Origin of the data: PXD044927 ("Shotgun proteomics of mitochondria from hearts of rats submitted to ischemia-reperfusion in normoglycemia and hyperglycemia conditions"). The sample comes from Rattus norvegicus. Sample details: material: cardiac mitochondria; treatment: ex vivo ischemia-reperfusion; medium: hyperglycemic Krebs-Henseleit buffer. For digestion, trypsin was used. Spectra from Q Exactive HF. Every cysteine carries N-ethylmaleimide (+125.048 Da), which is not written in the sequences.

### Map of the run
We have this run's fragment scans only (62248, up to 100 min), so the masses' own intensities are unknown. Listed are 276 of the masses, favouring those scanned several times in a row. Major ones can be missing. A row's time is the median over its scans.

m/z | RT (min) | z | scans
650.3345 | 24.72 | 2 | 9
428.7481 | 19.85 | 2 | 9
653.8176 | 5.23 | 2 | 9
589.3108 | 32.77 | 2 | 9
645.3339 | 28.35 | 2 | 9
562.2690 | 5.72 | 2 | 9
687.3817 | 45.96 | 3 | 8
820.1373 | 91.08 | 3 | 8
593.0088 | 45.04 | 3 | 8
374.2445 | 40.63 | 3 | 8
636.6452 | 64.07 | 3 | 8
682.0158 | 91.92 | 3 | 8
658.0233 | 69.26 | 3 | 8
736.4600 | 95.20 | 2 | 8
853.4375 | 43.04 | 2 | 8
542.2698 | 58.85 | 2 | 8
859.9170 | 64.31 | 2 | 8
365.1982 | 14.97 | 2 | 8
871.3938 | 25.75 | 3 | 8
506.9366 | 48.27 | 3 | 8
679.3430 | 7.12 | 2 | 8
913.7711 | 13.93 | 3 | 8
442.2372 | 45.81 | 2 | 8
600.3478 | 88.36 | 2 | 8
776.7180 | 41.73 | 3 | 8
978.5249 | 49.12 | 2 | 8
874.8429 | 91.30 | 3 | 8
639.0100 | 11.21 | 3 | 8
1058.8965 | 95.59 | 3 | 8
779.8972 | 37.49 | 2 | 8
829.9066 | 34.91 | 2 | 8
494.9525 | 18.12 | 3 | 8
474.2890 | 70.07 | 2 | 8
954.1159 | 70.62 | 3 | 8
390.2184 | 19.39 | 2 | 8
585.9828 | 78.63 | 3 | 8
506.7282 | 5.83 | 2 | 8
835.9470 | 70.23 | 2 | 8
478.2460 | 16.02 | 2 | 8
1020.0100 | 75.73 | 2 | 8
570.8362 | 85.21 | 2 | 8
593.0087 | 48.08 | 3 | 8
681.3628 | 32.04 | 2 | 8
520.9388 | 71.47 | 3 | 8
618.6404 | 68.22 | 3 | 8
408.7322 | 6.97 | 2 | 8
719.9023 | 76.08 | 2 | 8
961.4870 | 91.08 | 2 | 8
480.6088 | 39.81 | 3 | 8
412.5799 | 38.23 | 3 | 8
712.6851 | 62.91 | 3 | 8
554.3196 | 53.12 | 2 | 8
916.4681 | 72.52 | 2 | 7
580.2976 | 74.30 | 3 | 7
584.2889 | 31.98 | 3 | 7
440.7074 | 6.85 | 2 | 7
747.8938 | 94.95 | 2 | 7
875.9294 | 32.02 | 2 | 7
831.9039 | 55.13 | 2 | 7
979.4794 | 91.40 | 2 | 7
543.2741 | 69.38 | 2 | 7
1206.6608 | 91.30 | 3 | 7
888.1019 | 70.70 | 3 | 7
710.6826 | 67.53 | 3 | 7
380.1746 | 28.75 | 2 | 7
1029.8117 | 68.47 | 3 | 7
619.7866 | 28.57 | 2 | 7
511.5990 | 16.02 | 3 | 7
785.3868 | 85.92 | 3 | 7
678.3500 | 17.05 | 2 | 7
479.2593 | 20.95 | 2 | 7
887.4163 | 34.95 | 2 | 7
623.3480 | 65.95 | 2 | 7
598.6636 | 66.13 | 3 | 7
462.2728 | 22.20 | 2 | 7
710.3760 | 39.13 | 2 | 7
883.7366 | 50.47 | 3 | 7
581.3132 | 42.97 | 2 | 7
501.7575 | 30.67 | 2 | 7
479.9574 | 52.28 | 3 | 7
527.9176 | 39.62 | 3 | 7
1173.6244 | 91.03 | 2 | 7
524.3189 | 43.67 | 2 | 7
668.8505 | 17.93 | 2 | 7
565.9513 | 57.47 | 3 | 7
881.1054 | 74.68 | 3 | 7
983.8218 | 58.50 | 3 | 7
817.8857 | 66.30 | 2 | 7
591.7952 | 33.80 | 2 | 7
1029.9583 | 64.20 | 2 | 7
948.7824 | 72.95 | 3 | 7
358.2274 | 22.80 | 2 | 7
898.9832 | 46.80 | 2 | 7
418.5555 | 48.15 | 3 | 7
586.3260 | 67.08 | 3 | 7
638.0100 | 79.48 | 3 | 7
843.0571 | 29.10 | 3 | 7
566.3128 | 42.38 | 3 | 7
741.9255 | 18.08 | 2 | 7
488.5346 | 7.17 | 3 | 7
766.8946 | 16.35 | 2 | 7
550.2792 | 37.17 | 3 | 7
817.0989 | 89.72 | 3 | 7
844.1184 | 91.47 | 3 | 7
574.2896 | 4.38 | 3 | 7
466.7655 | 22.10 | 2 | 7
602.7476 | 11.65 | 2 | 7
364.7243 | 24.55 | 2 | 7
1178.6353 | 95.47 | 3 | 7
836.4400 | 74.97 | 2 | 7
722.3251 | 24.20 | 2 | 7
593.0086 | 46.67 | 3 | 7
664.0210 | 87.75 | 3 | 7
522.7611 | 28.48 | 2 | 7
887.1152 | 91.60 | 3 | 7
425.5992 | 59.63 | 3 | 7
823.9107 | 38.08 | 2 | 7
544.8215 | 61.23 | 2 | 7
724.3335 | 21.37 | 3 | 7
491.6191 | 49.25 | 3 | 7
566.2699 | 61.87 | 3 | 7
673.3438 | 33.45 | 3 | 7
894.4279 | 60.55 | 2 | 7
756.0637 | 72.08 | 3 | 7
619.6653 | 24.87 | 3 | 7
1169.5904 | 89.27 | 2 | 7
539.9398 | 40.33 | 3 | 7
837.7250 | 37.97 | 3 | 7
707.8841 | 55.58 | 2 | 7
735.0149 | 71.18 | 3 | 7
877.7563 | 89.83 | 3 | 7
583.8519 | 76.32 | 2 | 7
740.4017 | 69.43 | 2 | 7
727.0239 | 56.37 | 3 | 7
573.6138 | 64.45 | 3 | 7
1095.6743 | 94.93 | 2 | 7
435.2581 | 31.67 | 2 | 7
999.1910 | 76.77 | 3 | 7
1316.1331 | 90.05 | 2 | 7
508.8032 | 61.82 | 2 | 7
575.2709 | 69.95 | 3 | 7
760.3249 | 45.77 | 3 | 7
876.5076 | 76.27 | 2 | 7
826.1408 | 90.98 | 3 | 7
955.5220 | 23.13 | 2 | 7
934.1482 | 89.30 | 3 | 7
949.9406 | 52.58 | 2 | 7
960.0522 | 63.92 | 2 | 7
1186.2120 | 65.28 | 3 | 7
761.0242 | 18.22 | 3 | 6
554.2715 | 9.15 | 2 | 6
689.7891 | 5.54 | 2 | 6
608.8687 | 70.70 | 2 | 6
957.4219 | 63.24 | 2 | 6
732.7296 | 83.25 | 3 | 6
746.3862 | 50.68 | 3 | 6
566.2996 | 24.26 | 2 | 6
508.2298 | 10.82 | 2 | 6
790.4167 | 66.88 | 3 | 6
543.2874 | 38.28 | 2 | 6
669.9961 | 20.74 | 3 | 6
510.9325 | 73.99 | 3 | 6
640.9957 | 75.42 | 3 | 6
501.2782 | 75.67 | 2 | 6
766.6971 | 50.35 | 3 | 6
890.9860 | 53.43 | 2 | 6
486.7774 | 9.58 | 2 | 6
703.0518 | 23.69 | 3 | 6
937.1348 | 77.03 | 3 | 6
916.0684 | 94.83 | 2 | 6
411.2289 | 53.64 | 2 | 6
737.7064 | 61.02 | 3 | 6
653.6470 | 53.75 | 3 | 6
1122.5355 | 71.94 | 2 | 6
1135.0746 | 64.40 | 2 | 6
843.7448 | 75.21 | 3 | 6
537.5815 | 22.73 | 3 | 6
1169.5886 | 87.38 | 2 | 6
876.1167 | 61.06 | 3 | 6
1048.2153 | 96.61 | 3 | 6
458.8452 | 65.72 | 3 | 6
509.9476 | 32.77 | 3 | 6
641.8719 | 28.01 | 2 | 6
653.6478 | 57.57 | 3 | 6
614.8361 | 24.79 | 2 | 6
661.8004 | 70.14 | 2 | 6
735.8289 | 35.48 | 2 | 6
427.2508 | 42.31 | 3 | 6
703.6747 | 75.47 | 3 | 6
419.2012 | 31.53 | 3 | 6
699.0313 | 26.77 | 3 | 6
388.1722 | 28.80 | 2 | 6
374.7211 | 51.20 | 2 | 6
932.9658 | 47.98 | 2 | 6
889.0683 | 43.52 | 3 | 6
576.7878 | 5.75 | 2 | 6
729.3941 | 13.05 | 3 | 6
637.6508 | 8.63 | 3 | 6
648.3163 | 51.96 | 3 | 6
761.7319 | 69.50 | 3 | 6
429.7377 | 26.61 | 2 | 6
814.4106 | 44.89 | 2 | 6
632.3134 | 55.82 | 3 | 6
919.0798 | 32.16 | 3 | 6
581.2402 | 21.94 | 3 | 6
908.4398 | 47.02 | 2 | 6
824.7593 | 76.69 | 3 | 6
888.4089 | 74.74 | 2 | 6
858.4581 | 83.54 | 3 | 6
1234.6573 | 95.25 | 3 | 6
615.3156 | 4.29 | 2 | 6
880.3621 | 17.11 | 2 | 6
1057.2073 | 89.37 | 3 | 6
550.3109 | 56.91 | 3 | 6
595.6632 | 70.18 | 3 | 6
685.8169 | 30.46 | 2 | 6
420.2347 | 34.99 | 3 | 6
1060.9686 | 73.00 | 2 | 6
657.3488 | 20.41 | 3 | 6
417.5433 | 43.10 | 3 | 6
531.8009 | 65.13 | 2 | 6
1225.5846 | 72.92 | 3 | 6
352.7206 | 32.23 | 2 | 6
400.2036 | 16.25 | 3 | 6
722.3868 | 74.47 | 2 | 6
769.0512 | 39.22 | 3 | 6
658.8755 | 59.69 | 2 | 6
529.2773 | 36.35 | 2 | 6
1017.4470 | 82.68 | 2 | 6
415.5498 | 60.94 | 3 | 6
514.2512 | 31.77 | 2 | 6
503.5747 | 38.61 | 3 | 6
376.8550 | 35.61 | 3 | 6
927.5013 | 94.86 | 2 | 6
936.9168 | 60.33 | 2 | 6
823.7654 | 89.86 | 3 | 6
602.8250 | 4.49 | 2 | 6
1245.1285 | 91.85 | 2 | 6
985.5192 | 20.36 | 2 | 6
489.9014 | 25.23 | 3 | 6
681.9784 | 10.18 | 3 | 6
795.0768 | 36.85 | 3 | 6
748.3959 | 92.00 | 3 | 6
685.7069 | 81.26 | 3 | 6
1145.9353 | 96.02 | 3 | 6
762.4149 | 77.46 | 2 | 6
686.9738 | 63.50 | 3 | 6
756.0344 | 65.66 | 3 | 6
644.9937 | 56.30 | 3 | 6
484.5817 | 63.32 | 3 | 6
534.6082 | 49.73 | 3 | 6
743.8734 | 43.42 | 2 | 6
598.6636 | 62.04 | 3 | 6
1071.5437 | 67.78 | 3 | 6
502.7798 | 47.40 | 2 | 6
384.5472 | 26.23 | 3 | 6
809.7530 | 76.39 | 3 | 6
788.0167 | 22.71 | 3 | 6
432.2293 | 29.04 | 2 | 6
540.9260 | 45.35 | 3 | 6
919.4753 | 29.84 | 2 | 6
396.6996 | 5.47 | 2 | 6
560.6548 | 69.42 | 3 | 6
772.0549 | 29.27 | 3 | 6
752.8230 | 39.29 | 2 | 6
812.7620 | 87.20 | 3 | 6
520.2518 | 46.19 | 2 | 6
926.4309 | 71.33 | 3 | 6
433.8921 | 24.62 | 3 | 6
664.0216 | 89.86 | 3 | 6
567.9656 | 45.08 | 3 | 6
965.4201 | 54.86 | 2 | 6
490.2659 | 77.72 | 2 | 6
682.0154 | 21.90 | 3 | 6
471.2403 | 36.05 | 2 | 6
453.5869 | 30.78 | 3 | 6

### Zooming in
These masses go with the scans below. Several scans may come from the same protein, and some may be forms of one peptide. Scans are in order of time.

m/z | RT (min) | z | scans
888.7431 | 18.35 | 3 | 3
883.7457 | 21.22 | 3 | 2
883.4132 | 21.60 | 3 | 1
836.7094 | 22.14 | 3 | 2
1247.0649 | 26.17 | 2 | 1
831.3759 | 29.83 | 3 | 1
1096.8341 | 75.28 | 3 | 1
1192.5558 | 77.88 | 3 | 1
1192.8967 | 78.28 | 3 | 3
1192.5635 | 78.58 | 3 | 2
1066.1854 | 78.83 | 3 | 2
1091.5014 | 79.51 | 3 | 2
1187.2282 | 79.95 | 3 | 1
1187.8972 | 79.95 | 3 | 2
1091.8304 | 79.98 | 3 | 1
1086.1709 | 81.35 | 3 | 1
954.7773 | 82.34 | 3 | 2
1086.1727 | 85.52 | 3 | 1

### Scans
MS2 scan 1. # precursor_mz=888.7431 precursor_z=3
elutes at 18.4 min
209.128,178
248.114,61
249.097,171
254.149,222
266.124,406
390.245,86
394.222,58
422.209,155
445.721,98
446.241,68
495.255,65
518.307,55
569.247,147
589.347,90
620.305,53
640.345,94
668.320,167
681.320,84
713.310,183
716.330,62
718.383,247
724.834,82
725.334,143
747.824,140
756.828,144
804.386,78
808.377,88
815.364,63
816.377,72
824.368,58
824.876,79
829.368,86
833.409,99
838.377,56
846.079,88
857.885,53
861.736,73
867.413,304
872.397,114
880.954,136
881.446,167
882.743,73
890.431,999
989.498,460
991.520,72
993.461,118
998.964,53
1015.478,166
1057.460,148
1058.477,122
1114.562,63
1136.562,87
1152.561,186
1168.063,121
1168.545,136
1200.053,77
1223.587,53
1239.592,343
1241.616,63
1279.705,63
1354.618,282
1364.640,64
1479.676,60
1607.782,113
Match: HQGVM(ox)VGMGQKDCYVGDEAQSKR - 90%
Annotated peaks:
ion	m/z
b2-H2O	248.11
b2-NH3	249.10
b2	266.12
y3	390.25
a4	394.22
b4	422.21
y8(2+)	445.72
y9(2+)	495.26
y4	518.31
b5	569.25
y5	589.35
b6	668.32
y6	718.38
b7	725.33
b13-H2O(2+)	747.82
b13(2+)	756.83
y7-NH3	816.38
y7	833.41
b8-H2O	838.38
y14-H2O(2+)	867.41
prec-H2O(3+)	882.74
y8	890.43
y9	989.50
y17(2+)	998.96
y10	1152.56
y21(2+)	1200.05

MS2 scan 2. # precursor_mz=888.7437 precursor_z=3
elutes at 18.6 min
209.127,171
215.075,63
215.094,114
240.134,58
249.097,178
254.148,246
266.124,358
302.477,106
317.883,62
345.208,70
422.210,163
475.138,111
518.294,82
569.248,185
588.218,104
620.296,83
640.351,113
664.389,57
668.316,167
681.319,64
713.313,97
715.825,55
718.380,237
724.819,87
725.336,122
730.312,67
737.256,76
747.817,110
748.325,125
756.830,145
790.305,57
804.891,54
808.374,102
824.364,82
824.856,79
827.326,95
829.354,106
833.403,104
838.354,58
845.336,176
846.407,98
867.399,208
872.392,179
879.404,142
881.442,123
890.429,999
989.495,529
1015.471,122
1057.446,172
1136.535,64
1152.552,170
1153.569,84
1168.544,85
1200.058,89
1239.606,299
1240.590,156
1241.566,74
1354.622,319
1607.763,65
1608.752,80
The same precursor as scan 1 and at about the same time. Recurring here: scan 1's b6, b7, b13(2+), y6, y7, y8, y9 and y10.
Match: HQGVM(ox)VGMGQKDCYVGDEAQSKR - 90%
Annotated peaks:
ion	m/z
b2-NH3	249.10
b2	266.12
b4	422.21
b5	569.25
b6	668.32
y6	718.38
b7	725.34
b13-H2O(2+)	747.82
y12(2+)	748.33
b13(2+)	756.83
b14-H2O(2+)	829.35
y7	833.40
b14(2+)	838.35
y14-H2O(2+)	867.40
y8	890.43
y9	989.50
y10	1152.55

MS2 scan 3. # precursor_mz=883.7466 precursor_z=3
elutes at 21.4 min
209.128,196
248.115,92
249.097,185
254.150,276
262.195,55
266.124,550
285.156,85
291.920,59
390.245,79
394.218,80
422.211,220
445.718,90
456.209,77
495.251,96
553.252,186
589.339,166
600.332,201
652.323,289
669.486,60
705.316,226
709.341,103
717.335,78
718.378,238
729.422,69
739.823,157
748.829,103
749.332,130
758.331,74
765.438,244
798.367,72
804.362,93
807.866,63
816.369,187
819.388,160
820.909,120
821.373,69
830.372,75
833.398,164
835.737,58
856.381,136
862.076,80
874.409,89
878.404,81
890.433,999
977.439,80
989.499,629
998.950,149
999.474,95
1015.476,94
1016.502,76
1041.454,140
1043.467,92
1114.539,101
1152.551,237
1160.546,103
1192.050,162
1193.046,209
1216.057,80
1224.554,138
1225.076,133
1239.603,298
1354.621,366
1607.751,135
Match: HQGVMVGMGQKDCYVGDEAQSKR via the M+1 peak - 99%
Annotated peaks:
ion	m/z
b2-H2O	248.12
b2-NH3	249.10
b2	266.12
QGV internal	285.16
y3	390.25
a4	394.22
b4	422.21
y8(2+)	445.72
y9(2+)	495.25
b5	553.25
y5	589.34
b6	652.32
b7	709.34
y6	718.38
b13-H2O(2+)	739.82
b13(2+)	748.83
b13(2+) 13C	749.33
y7-NH3	816.37
b14(2+)	830.37
y7	833.40
y8	890.43
y9	989.50
y17(2+)	998.95
y10	1152.55
y21(2+)	1192.05

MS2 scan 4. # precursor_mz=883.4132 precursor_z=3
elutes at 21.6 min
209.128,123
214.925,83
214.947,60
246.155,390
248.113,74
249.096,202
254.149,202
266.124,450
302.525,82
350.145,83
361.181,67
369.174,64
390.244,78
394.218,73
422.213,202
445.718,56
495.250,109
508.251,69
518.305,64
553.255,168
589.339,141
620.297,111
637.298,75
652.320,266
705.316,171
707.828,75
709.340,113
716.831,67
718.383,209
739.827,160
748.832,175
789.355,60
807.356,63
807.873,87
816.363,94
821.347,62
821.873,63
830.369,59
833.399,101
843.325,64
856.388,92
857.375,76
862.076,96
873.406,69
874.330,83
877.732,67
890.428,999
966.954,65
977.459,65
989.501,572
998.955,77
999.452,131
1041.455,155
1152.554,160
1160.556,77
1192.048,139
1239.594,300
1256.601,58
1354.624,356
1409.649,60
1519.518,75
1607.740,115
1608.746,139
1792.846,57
Against scan 1, the neutral mass is about 15.99 Da lighter. Recurring here: scan 1's y6, y7, y8, y8(2+), y9, y9(2+), y10 and y17(2+). Shifted by that mass, divided by the ion's charge: scan 1's b5 to 553.26, b6 to 652.32, b7 to 709.34, b13(2+) to 748.83, y21(2+) to 1192.05.
Match: HQGVMVGMGQKDCYVGDEAQSKR - 90%
Annotated peaks:
ion	m/z
b2-H2O	248.11
b2-NH3	249.10
b2	266.12
y3	390.24
a4	394.22
b4	422.21
y8(2+)	445.72
y9(2+)	495.25
y4	518.31
b5	553.26
y5	589.34
b6	652.32
b7	709.34
y6	718.38
b13-H2O(2+)	739.83
b13(2+)	748.83
b14-H2O(2+)	821.35
b14(2+)	830.37
y7	833.40
y8-NH3	873.41
prec-NH3(3+)	877.73
y8	890.43
y9	989.50
y17(2+)	998.96
y17(2+) 13C	999.45
y10	1152.55
y21(2+)	1192.05

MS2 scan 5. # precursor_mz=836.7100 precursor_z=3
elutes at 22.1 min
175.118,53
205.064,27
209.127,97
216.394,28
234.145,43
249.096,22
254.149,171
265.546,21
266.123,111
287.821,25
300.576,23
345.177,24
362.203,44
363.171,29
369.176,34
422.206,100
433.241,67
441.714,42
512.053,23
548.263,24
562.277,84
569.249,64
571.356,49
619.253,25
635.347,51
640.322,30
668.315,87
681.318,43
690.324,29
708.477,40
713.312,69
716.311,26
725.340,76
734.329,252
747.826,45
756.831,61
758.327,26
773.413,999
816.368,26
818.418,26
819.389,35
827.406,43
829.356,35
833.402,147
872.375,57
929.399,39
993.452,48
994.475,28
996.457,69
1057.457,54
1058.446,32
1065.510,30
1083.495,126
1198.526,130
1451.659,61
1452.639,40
Against scan 1, the neutral mass is about 156.10 Da lighter. Recurring here: scan 1's b2, b4, b5, b6, b7 and b13(2+). Shifted by that mass: scan 1's y3 to 234.15 (y2 here), y4 to 362.20 (y3 here), y5 to 433.24 (y4 here), y6 to 562.28 (y5 here), y8 to 734.33 (y7 here).
Match: HQGVM(ox)VGMGQKDCYVGDEAQSK - 90%
Annotated peaks:
ion	m/z
y2	234.15
b2-NH3	249.10
b2	266.12
y3-NH3	345.18
y3	362.20
b7(2+)	363.17
b4	422.21
y4	433.24
y5	562.28
b5	569.25
a6	640.32
b6	668.32
y7-H2O	716.31
b7	725.34
y7	734.33
b13-H2O(2+)	747.83
b13(2+)	756.83
y8-NH3	816.37
b14-H2O(2+)	829.36
y8	833.40
y9	996.46

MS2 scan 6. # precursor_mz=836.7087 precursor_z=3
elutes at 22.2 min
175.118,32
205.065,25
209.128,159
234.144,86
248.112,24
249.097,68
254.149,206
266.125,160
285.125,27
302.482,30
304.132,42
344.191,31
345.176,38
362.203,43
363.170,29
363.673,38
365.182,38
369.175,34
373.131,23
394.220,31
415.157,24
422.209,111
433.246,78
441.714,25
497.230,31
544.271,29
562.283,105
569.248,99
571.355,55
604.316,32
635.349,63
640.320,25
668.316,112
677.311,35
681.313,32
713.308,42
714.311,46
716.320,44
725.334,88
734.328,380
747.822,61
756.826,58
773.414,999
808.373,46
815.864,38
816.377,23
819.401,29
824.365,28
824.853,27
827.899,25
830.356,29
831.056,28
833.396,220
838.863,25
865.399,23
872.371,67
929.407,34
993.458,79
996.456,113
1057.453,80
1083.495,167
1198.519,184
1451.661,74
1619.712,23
The same precursor as scan 5 and at about the same time. Recurring here: that scan's b13(2+), y2, y3, y4, y5, y7, y8 and y9.
Match: HQGVM(ox)VGMGQKDCYVGDEAQSK - 90%
Annotated peaks:
ion	m/z
y2	234.14
b2-H2O	248.11
b2-NH3	249.10
b2	266.13
b5(2+)	285.13
GVM(ox) internal	304.13
y3-H2O	344.19
y3-NH3	345.18
y3	362.20
b7(2+)	363.17
GDEA internal	373.13
a4	394.22
b4	422.21
y4	433.25
y5-H2O	544.27
y5	562.28
b5	569.25
b6-CH4SO	604.32
a6	640.32
b6	668.32
y6	677.31
y7-H2O	716.32
b7	725.33
y7	734.33
b13-H2O(2+)	747.82
b13(2+)	756.83
y8-NH3	816.38
y8	833.40
y9	996.46

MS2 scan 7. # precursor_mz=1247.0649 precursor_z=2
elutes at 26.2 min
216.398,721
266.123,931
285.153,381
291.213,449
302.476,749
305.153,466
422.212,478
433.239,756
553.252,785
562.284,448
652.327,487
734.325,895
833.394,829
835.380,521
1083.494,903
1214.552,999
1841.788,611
Match: HQGVMVGMGQKDCYVGDEAQSK via the M+1 peak - 90%
Annotated peaks:
ion	m/z
b2	266.12
QGV internal	285.15
b4	422.21
y4	433.24
b5	553.25
y5	562.28
b6	652.33
y7	734.33
y8	833.39

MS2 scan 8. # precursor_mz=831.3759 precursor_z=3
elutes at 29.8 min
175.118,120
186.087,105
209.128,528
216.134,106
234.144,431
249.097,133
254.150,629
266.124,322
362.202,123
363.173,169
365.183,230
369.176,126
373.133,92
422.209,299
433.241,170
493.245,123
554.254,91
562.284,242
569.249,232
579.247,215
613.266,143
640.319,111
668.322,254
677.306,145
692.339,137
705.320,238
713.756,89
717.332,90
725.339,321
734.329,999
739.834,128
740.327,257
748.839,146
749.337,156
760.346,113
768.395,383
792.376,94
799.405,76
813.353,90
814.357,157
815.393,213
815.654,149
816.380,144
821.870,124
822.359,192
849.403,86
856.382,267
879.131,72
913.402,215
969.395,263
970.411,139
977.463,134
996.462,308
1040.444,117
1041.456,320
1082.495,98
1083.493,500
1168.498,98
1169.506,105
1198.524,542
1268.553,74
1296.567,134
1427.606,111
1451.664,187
Compared with scan 6, this peptide measures about 16.00 Da lighter. The peaks in common include that scan's b4, y2, y3, y4, y5, y6, y7 and y9.
Match: HQGVMVGMGQKDCYVGDEAQSK - 90%
Annotated peaks:
ion	m/z
y2-H2O	216.13
y2	234.14
b2-NH3	249.10
b2	266.12
y3	362.20
GDEA internal	373.13
b4	422.21
y4	433.24
y5	562.28
y6	677.31
y7	734.33
y8-H2O	815.39
y8-NH3	816.38
b8-H2O	822.36
y9	996.46
y21-NH3(2+)	1169.51
Further peaks fit a co-eluting peptide: RYSGDFGADAQGAMSK [z=2] - y3 365.18, y5 493.25, b5 579.25, y7 692.34, b10 1040.44, y11 1082.50, b11 1168.50, b14 1427.61

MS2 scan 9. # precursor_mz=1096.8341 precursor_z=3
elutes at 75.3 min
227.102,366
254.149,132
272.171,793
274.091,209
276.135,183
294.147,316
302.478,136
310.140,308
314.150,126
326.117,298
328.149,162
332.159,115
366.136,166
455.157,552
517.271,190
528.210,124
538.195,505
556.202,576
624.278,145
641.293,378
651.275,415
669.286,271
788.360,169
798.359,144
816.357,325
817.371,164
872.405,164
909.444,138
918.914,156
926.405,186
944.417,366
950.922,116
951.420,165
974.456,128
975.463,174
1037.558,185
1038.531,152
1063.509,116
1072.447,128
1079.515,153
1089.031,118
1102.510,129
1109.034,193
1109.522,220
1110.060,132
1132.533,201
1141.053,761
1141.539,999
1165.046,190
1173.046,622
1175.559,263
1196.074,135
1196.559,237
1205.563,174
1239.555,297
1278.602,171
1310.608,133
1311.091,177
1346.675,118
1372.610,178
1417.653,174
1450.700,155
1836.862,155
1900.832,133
Match: CPETLFQPSFIGM(ox)ESAGIHETTYNSIM(ox)K - 90%
Annotated peaks:
ion	m/z
y2-H2O	276.14
y2	294.15
PET-H2O internal	310.14
PSF-H2O internal	314.15
b2	326.12
PET internal	328.15
PSF internal	332.16
b3	455.16
a4	528.21
b4-H2O	538.20
b4	556.20
a5	641.29
b5-H2O	651.28
b5	669.29
a6	788.36
b6-H2O	798.36
b6	816.36
y7	872.41
b7-H2O	926.41
b7	944.42
y17(2+)	950.92
y17(2+) 13C	951.42
y9	1102.51
y21(2+)	1173.05
y10-CH4SO	1175.56
y10	1239.56
y23-CH4SO(2+)	1278.60
y23(2+)	1310.61
y25(2+)	1417.65
y17	1900.83

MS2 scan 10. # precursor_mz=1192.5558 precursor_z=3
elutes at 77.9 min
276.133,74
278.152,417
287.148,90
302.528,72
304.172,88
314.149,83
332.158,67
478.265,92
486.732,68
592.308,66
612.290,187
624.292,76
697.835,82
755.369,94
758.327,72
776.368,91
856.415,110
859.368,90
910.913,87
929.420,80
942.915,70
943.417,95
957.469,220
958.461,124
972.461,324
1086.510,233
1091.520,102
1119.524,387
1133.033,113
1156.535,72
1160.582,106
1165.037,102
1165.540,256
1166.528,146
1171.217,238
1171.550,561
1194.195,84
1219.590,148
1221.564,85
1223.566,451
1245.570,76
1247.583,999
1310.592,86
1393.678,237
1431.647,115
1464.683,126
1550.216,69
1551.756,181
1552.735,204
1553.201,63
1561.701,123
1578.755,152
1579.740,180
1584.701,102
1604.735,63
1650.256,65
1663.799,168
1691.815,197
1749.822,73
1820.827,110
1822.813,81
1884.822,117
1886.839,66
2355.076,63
Match: FRCPETLFQPSFIGM(ox)ESAGIHETTYNSIMK - 99%
Annotated peaks:
ion	m/z
FQ internal	276.13
y2	278.15
b2-NH3	287.15
b2	304.17
PSF-H2O internal	314.15
PSF internal	332.16
y4	478.27
b7(2+)	486.73
y5	592.31
y10(2+)	612.29
b9(2+)	624.29
y6	755.37
b5	758.33
y14(2+)	776.37
y7	856.42
b6	859.37
y17(2+)	942.92
y17(2+) 13C	943.42
y8	957.47
b7	972.46
y9	1086.51
b8	1119.52
y21-CH4SO(2+)	1133.03
y21-NH3(2+)	1156.54
y21(2+)	1165.04
y21(2+) 13C	1165.54
prec-CH4SO(3+)	1171.22
prec-CH4SO(3+) 13C	1171.55
a9	1219.59
y10	1223.57
b21(2+)	1245.57
b9	1247.58
y12	1393.68
b11	1431.65
y13	1464.68
y14	1551.76
b12-NH3	1561.70
b12	1578.76
b27-NH3(2+)	1584.70
b13	1691.82
y17-CH4SO	1820.83
y17	1884.82

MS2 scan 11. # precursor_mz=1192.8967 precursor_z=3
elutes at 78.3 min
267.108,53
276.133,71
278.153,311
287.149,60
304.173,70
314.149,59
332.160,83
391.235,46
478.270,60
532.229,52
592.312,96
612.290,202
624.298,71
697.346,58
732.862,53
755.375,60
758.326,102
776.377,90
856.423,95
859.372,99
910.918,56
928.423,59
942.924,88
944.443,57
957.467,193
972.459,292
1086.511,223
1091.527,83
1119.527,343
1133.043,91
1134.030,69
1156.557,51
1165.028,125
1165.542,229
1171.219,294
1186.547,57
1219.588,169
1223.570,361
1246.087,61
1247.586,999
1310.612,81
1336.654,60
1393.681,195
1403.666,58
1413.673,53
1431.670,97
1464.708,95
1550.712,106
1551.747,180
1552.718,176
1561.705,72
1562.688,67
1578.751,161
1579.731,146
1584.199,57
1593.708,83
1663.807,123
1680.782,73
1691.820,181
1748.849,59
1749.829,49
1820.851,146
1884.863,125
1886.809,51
Match: FRCPETLFQPSFIGM(ox)ESAGIHETTYNSIMK via the M+1 peak - 99%
Annotated peaks:
ion	m/z
HE internal	267.11
FQ internal	276.13
y2	278.15
b2-NH3	287.15
b2	304.17
PSF-H2O internal	314.15
PSF internal	332.16
y3	391.24
y4	478.27
b3	532.23
y5	592.31
y10(2+)	612.29
b9(2+)	624.30
y12(2+)	697.35
y13(2+)	732.86
y6	755.38
b5	758.33
y14(2+)	776.38
y7	856.42
b6	859.37
y17(2+)	942.92
y8	957.47
b7	972.46
y9	1086.51
a8	1091.53
b8	1119.53
prec-CH4SO(3+)	1171.22
prec-H2O(3+)	1186.55
a9	1219.59
y10	1223.57
b9	1247.59
y11	1336.65
y12	1393.68
a11	1403.67
b11-H2O	1413.67
b11	1431.67
y13	1464.71
y14	1551.75
b12-NH3	1561.71
b12	1578.75
b27-H2O(2+)	1584.20
y15	1680.78
b13	1691.82
b14	1748.85
y17-CH4SO	1820.85
y17	1884.86

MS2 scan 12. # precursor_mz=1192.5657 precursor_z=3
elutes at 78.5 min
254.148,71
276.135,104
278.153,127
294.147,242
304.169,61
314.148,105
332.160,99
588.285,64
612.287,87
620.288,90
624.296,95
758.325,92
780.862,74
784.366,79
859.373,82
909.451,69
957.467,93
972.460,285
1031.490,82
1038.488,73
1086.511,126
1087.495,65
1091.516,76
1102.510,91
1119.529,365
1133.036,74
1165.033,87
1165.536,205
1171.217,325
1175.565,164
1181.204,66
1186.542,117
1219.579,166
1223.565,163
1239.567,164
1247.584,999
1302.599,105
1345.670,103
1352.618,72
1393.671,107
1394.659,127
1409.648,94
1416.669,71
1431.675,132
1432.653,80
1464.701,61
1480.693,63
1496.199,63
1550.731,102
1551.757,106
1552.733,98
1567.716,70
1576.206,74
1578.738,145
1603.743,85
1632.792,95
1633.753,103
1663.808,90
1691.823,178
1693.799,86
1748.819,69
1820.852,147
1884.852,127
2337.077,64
Same precursor as scan 10. The peaks in common include scan 10's y9, y10, y10(2+), y12, y13, y14, y17 and y21(2+).
Match: FRCPETLFQPSFIGM(ox)ESAGIHETTYNSIMK - 95%
Annotated peaks:
ion	m/z
FQ internal	276.14
y2	278.15
PSF-H2O internal	314.15
PSF internal	332.16
y10(2+)	612.29
b9(2+)	624.30
b5	758.33
b12-H2O(2+)	780.86
b6	859.37
y8	957.47
b7	972.46
y9	1086.51
b8-NH3	1102.51
b8	1119.53
y21-CH4SO(2+)	1133.04
y21(2+)	1165.03
y21(2+) 13C	1165.54
prec-CH4SO(3+)	1171.22
prec-H2O(3+)	1186.54
y10	1223.57
b9	1247.58
y23(2+)	1302.60
y12	1393.67
y25(2+)	1409.65
b11	1431.68
y13	1464.70
a12	1550.73
y14	1551.76
b12	1578.74
b13	1691.82
b14	1748.82
y17-CH4SO	1820.85
y17	1884.85

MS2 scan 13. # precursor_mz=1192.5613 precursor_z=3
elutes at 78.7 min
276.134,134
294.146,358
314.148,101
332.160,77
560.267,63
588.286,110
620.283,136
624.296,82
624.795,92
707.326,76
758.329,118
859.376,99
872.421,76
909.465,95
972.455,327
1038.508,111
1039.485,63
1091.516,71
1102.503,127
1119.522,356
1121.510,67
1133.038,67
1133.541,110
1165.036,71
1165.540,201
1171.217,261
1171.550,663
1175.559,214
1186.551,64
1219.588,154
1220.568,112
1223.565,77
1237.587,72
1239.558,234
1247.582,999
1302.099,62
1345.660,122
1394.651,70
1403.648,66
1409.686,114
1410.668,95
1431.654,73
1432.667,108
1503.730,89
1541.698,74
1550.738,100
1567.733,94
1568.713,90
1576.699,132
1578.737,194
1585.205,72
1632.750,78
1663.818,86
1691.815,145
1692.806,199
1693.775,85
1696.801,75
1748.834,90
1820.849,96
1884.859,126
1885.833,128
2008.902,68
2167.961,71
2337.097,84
The same precursor as scan 12 and at about the same time. A modification may sit on another residue here, which would move the fragments between the two sites. The peaks in common include scan 12's b9, b9(2+), b11, b12, b13, b14, y17 and y21(2+).
Match: FRCPETLFQPSFIGMESAGIHETTYNSIM(ox)K - 99%
Annotated peaks:
ion	m/z
y2-H2O	276.13
y2	294.15
PSF-H2O internal	314.15
PSF internal	332.16
b8(2+)	560.27
y10-CH4SO(2+)	588.29
y10(2+)	620.28
b9(2+)	624.30
b9(2+) 13C	624.80
b11-H2O(2+)	707.33
b5	758.33
b6	859.38
y7	872.42
y8-CH4SO	909.47
b7	972.46
y9-CH4SO	1038.51
b17-H2O(2+)	1039.49
y9	1102.50
b8	1119.52
y21-CH4SO(2+)	1133.04
y21-CH4SO(2+) 13C	1133.54
y21(2+)	1165.04
prec-CH4SO(3+)	1171.22
prec-CH4SO(3+) 13C	1171.55
y10-CH4SO	1175.56
prec-H2O(3+)	1186.55
a9	1219.59
y22-NH3(2+)	1220.57
b21(2+)	1237.59
y10	1239.56
b9	1247.58
b22(2+)	1302.10
y12-CH4SO	1345.66
b24-NH3(2+)	1394.65
y12	1409.69
b11	1431.65
b11 13C	1432.67
y14-CH4SO	1503.73
b26(2+)	1541.70
a12	1550.74
y14	1567.73
b27-NH3(2+)	1576.70
b12	1578.74
b27(2+)	1585.21
b28-H2O(2+)	1632.75
a13	1663.82
b13	1691.82
b13 13C	1692.81
y15	1696.80
b14	1748.83
y17-CH4SO	1820.85
y17	1884.86
b16	2008.90
b20	2337.10

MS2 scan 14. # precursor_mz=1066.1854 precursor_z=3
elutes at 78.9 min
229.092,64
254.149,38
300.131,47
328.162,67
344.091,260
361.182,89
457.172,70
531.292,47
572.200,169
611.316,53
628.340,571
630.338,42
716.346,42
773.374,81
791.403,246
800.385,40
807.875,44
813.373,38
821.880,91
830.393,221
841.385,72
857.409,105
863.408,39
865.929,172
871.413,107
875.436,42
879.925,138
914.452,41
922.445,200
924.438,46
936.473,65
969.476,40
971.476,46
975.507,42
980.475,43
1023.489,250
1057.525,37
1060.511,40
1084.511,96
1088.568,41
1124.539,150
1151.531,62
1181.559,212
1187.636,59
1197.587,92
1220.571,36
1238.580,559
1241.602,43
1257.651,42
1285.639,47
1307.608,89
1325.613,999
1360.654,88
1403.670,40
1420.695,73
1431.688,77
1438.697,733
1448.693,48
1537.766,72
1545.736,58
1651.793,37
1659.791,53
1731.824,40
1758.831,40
Match: CDIDIRKDLYANNVLSGGTTMYPGIADR - 99%
Annotated peaks:
ion	m/z
NN internal	229.09
ANN internal	300.13
NNV internal	328.16
b2	344.09
y3	361.18
b3	457.17
y5	531.29
b4	572.20
y6-NH3	611.32
y6	628.34
b11(2+)	716.35
b12(2+)	773.37
y7	791.40
b13-NH3(2+)	821.88
b13(2+)	830.39
b6	841.39
b14-NH3(2+)	871.41
b14(2+)	879.93
y8	922.45
b15(2+)	936.47
b7	969.48
b16-NH3(2+)	971.48
y9	1023.49
prec-NH3(3+)	1060.51
b8	1084.51
y10	1124.54
y11	1181.56
b9	1197.59
y12-H2O	1220.57
y12	1238.58
y13-H2O	1307.61
y13	1325.61
b10	1360.65
y14-H2O	1420.70
b11	1431.69
y14	1438.70
y15	1537.77
b12	1545.74
y16	1651.79
b13	1659.79
b14	1758.83

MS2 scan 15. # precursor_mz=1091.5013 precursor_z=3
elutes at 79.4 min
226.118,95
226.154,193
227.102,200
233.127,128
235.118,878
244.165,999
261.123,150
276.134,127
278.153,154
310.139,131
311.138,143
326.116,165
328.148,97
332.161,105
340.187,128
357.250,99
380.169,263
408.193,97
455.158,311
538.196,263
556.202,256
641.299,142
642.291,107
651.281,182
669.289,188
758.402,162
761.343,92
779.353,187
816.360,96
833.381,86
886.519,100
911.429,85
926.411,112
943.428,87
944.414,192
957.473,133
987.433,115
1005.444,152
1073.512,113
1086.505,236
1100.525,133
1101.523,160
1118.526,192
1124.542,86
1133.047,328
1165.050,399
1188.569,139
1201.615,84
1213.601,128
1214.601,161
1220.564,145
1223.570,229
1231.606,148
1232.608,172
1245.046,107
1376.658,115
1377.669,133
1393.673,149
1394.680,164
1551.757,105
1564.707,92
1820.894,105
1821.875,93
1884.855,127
Against scan 9, this peptide measures about 16.00 Da lighter. Recurring here: that scan's b2, b3, b4, b5, b6 and b7. Shifted by that mass, divided by the ion's charge: scan 9's y2 to 278.15, y9 to 1086.51, y10 to 1223.57, y17 to 1884.86, y21(2+) to 1165.05.
Match: CPETLFQPSFIGM(ox)ESAGIHETTYNSIMK - 90%
Annotated peaks:
ion	m/z
y2-NH3	261.12
y2	278.15
PET-H2O internal	310.14
b2	326.12
PET internal	328.15
PSF internal	332.16
b3	455.16
b4-H2O	538.20
b4	556.20
a5	641.30
b5-H2O	651.28
b5	669.29
b6	816.36
b7-H2O	926.41
b7	944.41
y8	957.47
y9	1086.51
y21-CH4SO(2+)	1133.05
y21(2+)	1165.05
y22-NH3(2+)	1220.56
y10	1223.57
y12-NH3	1376.66
y12-NH3 13C	1377.67
y12	1393.67
y12 13C	1394.68
y14	1551.76
y17	1884.86

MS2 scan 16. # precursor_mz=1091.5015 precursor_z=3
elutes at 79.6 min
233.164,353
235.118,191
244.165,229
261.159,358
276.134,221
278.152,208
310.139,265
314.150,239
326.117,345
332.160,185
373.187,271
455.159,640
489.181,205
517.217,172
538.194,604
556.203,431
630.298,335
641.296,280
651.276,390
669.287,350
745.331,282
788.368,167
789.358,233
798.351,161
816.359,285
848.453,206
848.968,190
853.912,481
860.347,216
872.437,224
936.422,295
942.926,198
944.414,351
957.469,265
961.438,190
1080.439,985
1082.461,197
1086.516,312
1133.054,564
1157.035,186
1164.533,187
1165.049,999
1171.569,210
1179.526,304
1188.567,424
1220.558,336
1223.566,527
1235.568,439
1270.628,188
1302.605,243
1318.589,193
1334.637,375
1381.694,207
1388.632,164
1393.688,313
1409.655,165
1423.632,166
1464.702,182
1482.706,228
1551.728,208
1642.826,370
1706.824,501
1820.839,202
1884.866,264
The same precursor as scan 15 and at about the same time. The peaks in common include that scan's y2, y8, y9, y10, y12, y14, y17 and y21(2+).
Match: CPETLFQPSFIGM(ox)ESAGIHETTYNSIMK - 99%
Annotated peaks:
ion	m/z
LF-CO internal	233.16
LF internal	261.16
FQ internal	276.13
y2	278.15
PSF-H2O internal	314.15
b2	326.12
PSF internal	332.16
FQP internal	373.19
b3	455.16
b4-H2O	538.19
b4	556.20
a5	641.30
b5-H2O	651.28
b5	669.29
a6	788.37
b6-H2O	798.35
b6	816.36
y17(2+)	942.93
b7	944.41
y8	957.47
y9	1086.52
y21(2+)	1165.05
y22-NH3(2+)	1220.56
y10	1223.57
y23(2+)	1302.61
b11	1388.63
y12	1393.69
y25(2+)	1409.66
y13	1464.70
y14	1551.73
y17-CH4SO	1820.84
y17	1884.87

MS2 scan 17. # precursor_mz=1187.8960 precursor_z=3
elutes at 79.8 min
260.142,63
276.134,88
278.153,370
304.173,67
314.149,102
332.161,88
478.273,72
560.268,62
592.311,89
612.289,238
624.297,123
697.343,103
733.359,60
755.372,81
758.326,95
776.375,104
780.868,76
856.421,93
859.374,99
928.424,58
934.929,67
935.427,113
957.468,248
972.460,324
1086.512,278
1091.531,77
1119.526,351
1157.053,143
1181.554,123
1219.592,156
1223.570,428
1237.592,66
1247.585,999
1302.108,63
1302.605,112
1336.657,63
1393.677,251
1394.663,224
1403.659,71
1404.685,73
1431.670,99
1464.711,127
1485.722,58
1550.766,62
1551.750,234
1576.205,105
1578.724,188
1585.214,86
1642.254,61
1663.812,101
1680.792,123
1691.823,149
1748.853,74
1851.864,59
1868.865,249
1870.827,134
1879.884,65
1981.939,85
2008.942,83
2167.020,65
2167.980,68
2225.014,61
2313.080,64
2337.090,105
Match: FRCPETLFQPSFIGMESAGIHETTYNSIMK via the M+2 peak - 99%
Annotated peaks:
ion	m/z
y2-H2O	260.14
FQ internal	276.13
y2	278.15
b2	304.17
PSF-H2O internal	314.15
PSF internal	332.16
y4	478.27
b8(2+)	560.27
y5	592.31
y10(2+)	612.29
b9(2+)	624.30
y12(2+)	697.34
y6	755.37
b5	758.33
y14(2+)	776.38
b12-H2O(2+)	780.87
y7	856.42
b6	859.37
y17(2+)	934.93
y17(2+) 13C	935.43
y8	957.47
b7	972.46
y9	1086.51
a8	1091.53
b8	1119.53
y21(2+)	1157.05
prec-NH3(3+)	1181.55
a9	1219.59
y10	1223.57
b21(2+)	1237.59
b9	1247.59
b22(2+)	1302.11
b22(2+) 13C	1302.61
y11	1336.66
y12	1393.68
b11	1431.67
y13	1464.71
y14	1551.75
b27-H2O(2+)	1576.21
b12	1578.72
b27(2+)	1585.21
y15	1680.79
b13	1691.82
b14	1748.85
y17	1868.87
b15	1879.88
y18	1981.94
b16	2008.94
y21	2313.08
b20	2337.09

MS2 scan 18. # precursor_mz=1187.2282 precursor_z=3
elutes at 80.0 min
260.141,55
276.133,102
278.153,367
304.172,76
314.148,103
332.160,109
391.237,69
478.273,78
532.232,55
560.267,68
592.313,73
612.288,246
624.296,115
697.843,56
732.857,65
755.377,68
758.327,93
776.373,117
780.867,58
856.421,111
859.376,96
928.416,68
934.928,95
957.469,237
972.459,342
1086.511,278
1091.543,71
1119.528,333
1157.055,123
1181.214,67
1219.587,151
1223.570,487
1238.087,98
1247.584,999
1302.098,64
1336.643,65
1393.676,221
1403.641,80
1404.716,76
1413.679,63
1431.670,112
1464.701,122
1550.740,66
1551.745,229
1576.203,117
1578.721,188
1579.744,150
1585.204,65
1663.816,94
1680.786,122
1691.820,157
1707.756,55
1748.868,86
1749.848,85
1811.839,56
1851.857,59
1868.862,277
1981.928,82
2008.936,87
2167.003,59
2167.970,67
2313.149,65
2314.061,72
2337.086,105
Relative to scan 10, the neutral mass is about 15.98 Da lighter. Shared peaks include that scan's y8, y9, y10, y10(2+), y12, y13, y14 and y14(2+). Shifted by that mass, divided by the ion's charge: that scan's y17 to 1868.86, y17(2+) to 934.93, y21(2+) to 1157.06.
Match: FRCPETLFQPSFIGMESAGIHETTYNSIMK - 99%
Annotated peaks:
ion	m/z
y2-H2O	260.14
FQ internal	276.13
y2	278.15
b2	304.17
PSF-H2O internal	314.15
PSF internal	332.16
y3	391.24
y4	478.27
b3	532.23
b8(2+)	560.27
y5	592.31
y10(2+)	612.29
b9(2+)	624.30
y13(2+)	732.86
y6	755.38
b5	758.33
y14(2+)	776.37
b12-H2O(2+)	780.87
y7	856.42
b6	859.38
y17(2+)	934.93
y8	957.47
b7	972.46
y9	1086.51
b8	1119.53
y21(2+)	1157.06
prec-H2O(3+)	1181.21
a9	1219.59
y10	1223.57
b9	1247.58
b22(2+)	1302.10
y11	1336.64
y12	1393.68
b11	1431.67
y13	1464.70
a12	1550.74
y14	1551.75
b27-H2O(2+)	1576.20
b12	1578.72
b27(2+)	1585.20
a13	1663.82
y15	1680.79
b13	1691.82
y16	1811.84
y17	1868.86
y18	1981.93
b16	2008.94
b18	2167.00
b20	2337.09

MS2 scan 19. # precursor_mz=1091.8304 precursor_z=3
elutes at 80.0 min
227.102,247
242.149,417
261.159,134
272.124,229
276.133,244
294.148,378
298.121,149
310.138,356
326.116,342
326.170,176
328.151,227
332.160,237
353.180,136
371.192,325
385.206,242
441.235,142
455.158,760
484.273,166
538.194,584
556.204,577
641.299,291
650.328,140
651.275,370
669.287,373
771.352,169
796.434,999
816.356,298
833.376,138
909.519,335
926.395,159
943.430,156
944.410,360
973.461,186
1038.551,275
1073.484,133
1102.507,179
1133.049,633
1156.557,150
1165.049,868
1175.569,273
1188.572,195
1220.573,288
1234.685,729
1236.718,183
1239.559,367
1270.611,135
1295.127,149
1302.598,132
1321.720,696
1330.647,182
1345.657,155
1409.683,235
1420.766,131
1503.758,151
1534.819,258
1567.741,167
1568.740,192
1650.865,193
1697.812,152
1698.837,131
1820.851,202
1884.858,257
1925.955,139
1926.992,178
Match: CPETLFQPSFIGMESAGIHETTYNSIM(ox)K via the M+1 peak - 90%
Annotated peaks:
ion	m/z
AGI internal	242.15
y2	294.15
a2	298.12
PET-H2O internal	310.14
b2	326.12
PET internal	328.15
PSF internal	332.16
PETL internal	441.24
b3	455.16
b4-H2O	538.19
b4	556.20
a5	641.30
b5-H2O	651.28
b5	669.29
b6	816.36
b7-H2O	926.40
b7	944.41
y8	973.46
y9	1102.51
y21-CH4SO(2+)	1133.05
y21(2+)	1165.05
y10-CH4SO	1175.57
y22-NH3(2+)	1220.57
y10	1239.56
y23-CH4SO(2+)	1270.61
y23(2+)	1302.60
y12	1409.68
y14	1567.74
y14 13C	1568.74
y17-CH4SO	1820.85
y17	1884.86

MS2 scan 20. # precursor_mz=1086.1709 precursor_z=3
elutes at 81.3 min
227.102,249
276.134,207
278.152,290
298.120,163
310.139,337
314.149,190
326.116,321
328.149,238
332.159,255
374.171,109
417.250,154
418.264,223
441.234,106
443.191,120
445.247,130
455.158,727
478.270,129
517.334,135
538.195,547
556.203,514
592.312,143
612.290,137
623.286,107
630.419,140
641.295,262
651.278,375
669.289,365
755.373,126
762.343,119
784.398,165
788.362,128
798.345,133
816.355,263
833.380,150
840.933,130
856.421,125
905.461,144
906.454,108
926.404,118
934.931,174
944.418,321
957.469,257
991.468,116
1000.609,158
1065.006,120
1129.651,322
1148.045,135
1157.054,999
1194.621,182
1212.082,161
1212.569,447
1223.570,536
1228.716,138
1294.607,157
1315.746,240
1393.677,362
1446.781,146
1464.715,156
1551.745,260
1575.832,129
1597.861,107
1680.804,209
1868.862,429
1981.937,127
Compared with scan 15, the neutral mass is about 15.99 Da lighter. Shared peaks include scan 15's b5, b6, b7, y2, y8, y10, y12 and y14. Shifted by that mass, divided by the ion's charge: scan 15's y17 to 1868.86, y21(2+) to 1157.05.
Match: CPETLFQPSFIGMESAGIHETTYNSIMK - 99%
Annotated peaks:
ion	m/z
PE internal	227.10
FQ internal	276.13
y2	278.15
a2	298.12
PET-H2O internal	310.14
PSF-H2O internal	314.15
b2	326.12
PET internal	328.15
PSF internal	332.16
PETL internal	441.23
PSFI internal	445.25
b3	455.16
y4	478.27
b4-H2O	538.20
b4	556.20
y5	592.31
y10(2+)	612.29
a5	641.30
b5-H2O	651.28
b5	669.29
y6	755.37
a6	788.36
b6-H2O	798.35
b6	816.36
y7	856.42
b7-H2O	926.40
y17(2+)	934.93
b7	944.42
y8	957.47
y18(2+)	991.47
y19(2+)	1065.01
y21-H2O(2+)	1148.05
y21(2+)	1157.05
y22-H2O(2+)	1212.08
y22-NH3(2+)	1212.57
y10	1223.57
y23(2+)	1294.61
y12	1393.68
y13	1464.72
y14	1551.75
y15	1680.80
y17	1868.86
y18	1981.94
Further peaks fit a co-eluting peptide: TKQFAPIHAEAPEFIEMSVEQEILVTGIK [z=3] - y4 418.26, y5 517.33, y6 630.42, y9 1000.61, y10 1129.65, b11 1194.62, y11 1228.72, y12 1315.75, y13 1446.78, y14 1575.83

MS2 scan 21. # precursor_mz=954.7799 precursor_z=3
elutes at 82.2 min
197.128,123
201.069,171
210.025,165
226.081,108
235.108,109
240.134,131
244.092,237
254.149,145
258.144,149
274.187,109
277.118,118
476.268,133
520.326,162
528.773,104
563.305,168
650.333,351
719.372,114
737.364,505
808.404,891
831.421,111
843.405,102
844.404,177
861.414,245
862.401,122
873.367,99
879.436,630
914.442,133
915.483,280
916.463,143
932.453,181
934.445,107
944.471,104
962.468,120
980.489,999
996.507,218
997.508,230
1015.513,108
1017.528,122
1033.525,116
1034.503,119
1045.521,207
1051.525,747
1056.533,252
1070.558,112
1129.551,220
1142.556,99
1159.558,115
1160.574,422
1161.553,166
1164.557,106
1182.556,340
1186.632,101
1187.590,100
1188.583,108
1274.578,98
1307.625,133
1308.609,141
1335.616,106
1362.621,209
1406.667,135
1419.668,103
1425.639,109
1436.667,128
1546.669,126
Match: EKLCYVALDFENEMATAASSSSLEK via the M+1 peak - 98%
Annotated peaks:
ion	m/z
EN-H2O internal	226.08
b2-H2O	240.13
EN internal	244.09
b2	258.14
FE internal	277.12
y4	476.27
y5	563.31
y6	650.33
y7	737.36
y8	808.40
b6-H2O	843.41
b6-NH3	844.40
b6	861.41
y9-NH3	862.40
y9	879.44
b7-H2O	914.44
b7	932.45
y10-H2O	962.47
y10	980.49
y11-H2O	1033.53
y11-NH3	1034.50
b8	1045.52
y11	1051.53
b9-H2O	1142.56
b9	1160.57
y12-H2O	1164.56
y12	1182.56
b10	1307.63
b11-NH3	1419.67
y14	1425.64
b11	1436.67

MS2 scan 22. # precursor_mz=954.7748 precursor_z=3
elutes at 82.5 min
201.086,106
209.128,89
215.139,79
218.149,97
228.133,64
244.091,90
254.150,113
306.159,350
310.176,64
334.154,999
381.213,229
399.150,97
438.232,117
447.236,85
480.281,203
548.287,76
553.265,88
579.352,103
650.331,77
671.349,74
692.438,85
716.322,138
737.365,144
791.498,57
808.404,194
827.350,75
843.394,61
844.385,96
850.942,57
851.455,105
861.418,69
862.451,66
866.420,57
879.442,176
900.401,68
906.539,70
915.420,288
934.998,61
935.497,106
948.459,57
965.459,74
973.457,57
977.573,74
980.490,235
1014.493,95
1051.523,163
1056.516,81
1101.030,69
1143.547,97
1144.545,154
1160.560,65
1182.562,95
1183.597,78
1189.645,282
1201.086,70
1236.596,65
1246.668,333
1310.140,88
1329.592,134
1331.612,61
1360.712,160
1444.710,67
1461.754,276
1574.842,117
Match: EKLCYVALDFEN(deam)EMATAASSSSLEK - 65% or EKLCYVALDFENEMATAASSSSLEK via the M+1 peak - 20%
A deamidated peptide is hard to tell from a heavier isotope of the unmodified one.
Annotated peaks for the first candidate:
ion	m/z
y6	650.33
y7	737.37
y8	808.40
b6-H2O	843.39
b6-NH3	844.39
b6	861.42
y9	879.44
b7-NH3	915.42
y10	980.49
y11	1051.52
b9-NH3	1143.55
b9	1160.56
y12	1182.56

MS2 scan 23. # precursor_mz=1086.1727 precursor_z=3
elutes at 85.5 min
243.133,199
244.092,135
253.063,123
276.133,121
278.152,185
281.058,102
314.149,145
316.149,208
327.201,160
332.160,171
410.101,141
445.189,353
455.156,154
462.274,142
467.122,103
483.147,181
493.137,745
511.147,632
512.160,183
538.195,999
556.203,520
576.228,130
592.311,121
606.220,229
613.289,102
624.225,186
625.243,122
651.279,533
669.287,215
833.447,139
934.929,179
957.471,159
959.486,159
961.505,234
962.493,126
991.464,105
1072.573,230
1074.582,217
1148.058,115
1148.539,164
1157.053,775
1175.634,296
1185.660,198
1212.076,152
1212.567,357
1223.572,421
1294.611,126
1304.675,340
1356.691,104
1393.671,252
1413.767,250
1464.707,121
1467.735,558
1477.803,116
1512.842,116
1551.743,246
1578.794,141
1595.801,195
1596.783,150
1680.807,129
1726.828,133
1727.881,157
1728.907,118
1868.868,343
Same precursor as scan 20, but 4 min later. The peaks in common include that scan's y13, y14, y15, y17, y17(2+), y18(2+), y21(2+) and y23(2+).
Match: CPETLFQPSFIGMESAGIHETTYNSIMK - 99%
Annotated peaks:
ion	m/z
FQ internal	276.13
y2	278.15
PSF-H2O internal	314.15
PSF internal	332.16
b3	455.16
b4-H2O	538.20
b4	556.20
y5	592.31
b5-H2O	651.28
b5	669.29
y17(2+)	934.93
y8	957.47
y18(2+)	991.46
y21-H2O(2+)	1148.06
y21-NH3(2+)	1148.54
y21(2+)	1157.05
y22-H2O(2+)	1212.08
y22-NH3(2+)	1212.57
y10	1223.57
y23(2+)	1294.61
y12	1393.67
y13	1464.71
y14	1551.74
y15	1680.81
y17	1868.87

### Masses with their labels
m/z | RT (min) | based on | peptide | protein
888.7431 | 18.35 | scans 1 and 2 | HQGVM(ox)VGMGQKDCYVGDEAQSKR | a variant or close relative of Actc1
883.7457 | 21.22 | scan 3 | HQGVMVGMGQKDCYVGDEAQSKR via the M+1 peak | a variant or close relative of Actc1
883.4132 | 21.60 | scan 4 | HQGVMVGMGQKDCYVGDEAQSKR | a variant or close relative of Actc1
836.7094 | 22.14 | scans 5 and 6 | HQGVM(ox)VGMGQKDCYVGDEAQSK | a variant or close relative of Actc1
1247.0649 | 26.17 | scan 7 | HQGVMVGMGQKDCYVGDEAQSK via the M+1 peak | a variant or close relative of Actc1
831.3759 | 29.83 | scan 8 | HQGVMVGMGQKDCYVGDEAQSK | a variant or close relative of Actc1
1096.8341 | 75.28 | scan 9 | CPETLFQPSFIGM(ox)ESAGIHETTYNSIM(ox)K | Actc1 (or a close relative)
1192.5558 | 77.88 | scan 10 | FRCPETLFQPSFIGM(ox)ESAGIHETTYNSIMK | Actc1 (or a close relative)
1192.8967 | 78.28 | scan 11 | FRCPETLFQPSFIGM(ox)ESAGIHETTYNSIMK via the M+1 peak | Actc1 (or a close relative)
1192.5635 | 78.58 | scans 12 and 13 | FRCPETLFQPSFIGMESAGIHETTYNSIM(ox)K | Actc1 (or a close relative)
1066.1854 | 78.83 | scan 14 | CDIDIRKDLYANNVLSGGTTMYPGIADR | Actc1 (or a close relative)
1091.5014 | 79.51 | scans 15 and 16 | CPETLFQPSFIGM(ox)ESAGIHETTYNSIMK | Actc1 (or a close relative)
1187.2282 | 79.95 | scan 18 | FRCPETLFQPSFIGMESAGIHETTYNSIMK | Actc1 (or a close relative)
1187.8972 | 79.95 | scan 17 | FRCPETLFQPSFIGMESAGIHETTYNSIMK via the M+2 peak | Actc1 (or a close relative)
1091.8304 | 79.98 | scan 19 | CPETLFQPSFIGMESAGIHETTYNSIM(ox)K via the M+1 peak | Actc1 (or a close relative)
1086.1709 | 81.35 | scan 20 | CPETLFQPSFIGMESAGIHETTYNSIMK | Actc1 (or a close relative)
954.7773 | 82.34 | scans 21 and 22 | EKLCYVALDFENEMATAASSSSLEK via the M+1 peak | Actc1 (or a close relative)
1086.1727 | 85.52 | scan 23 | CPETLFQPSFIGMESAGIHETTYNSIMK | Actc1 (or a close relative)

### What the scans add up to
- Scans 1, 2, 3, 4, 5, 6, 7, 8, 9, 10, 11, 12, 13, 14, 15, 16, 17, 18, 19, 20, 21, 22 and 23: 6 peptides of Actin, alpha cardiac muscle 1 (Actc1, P68035) or of its close relatives.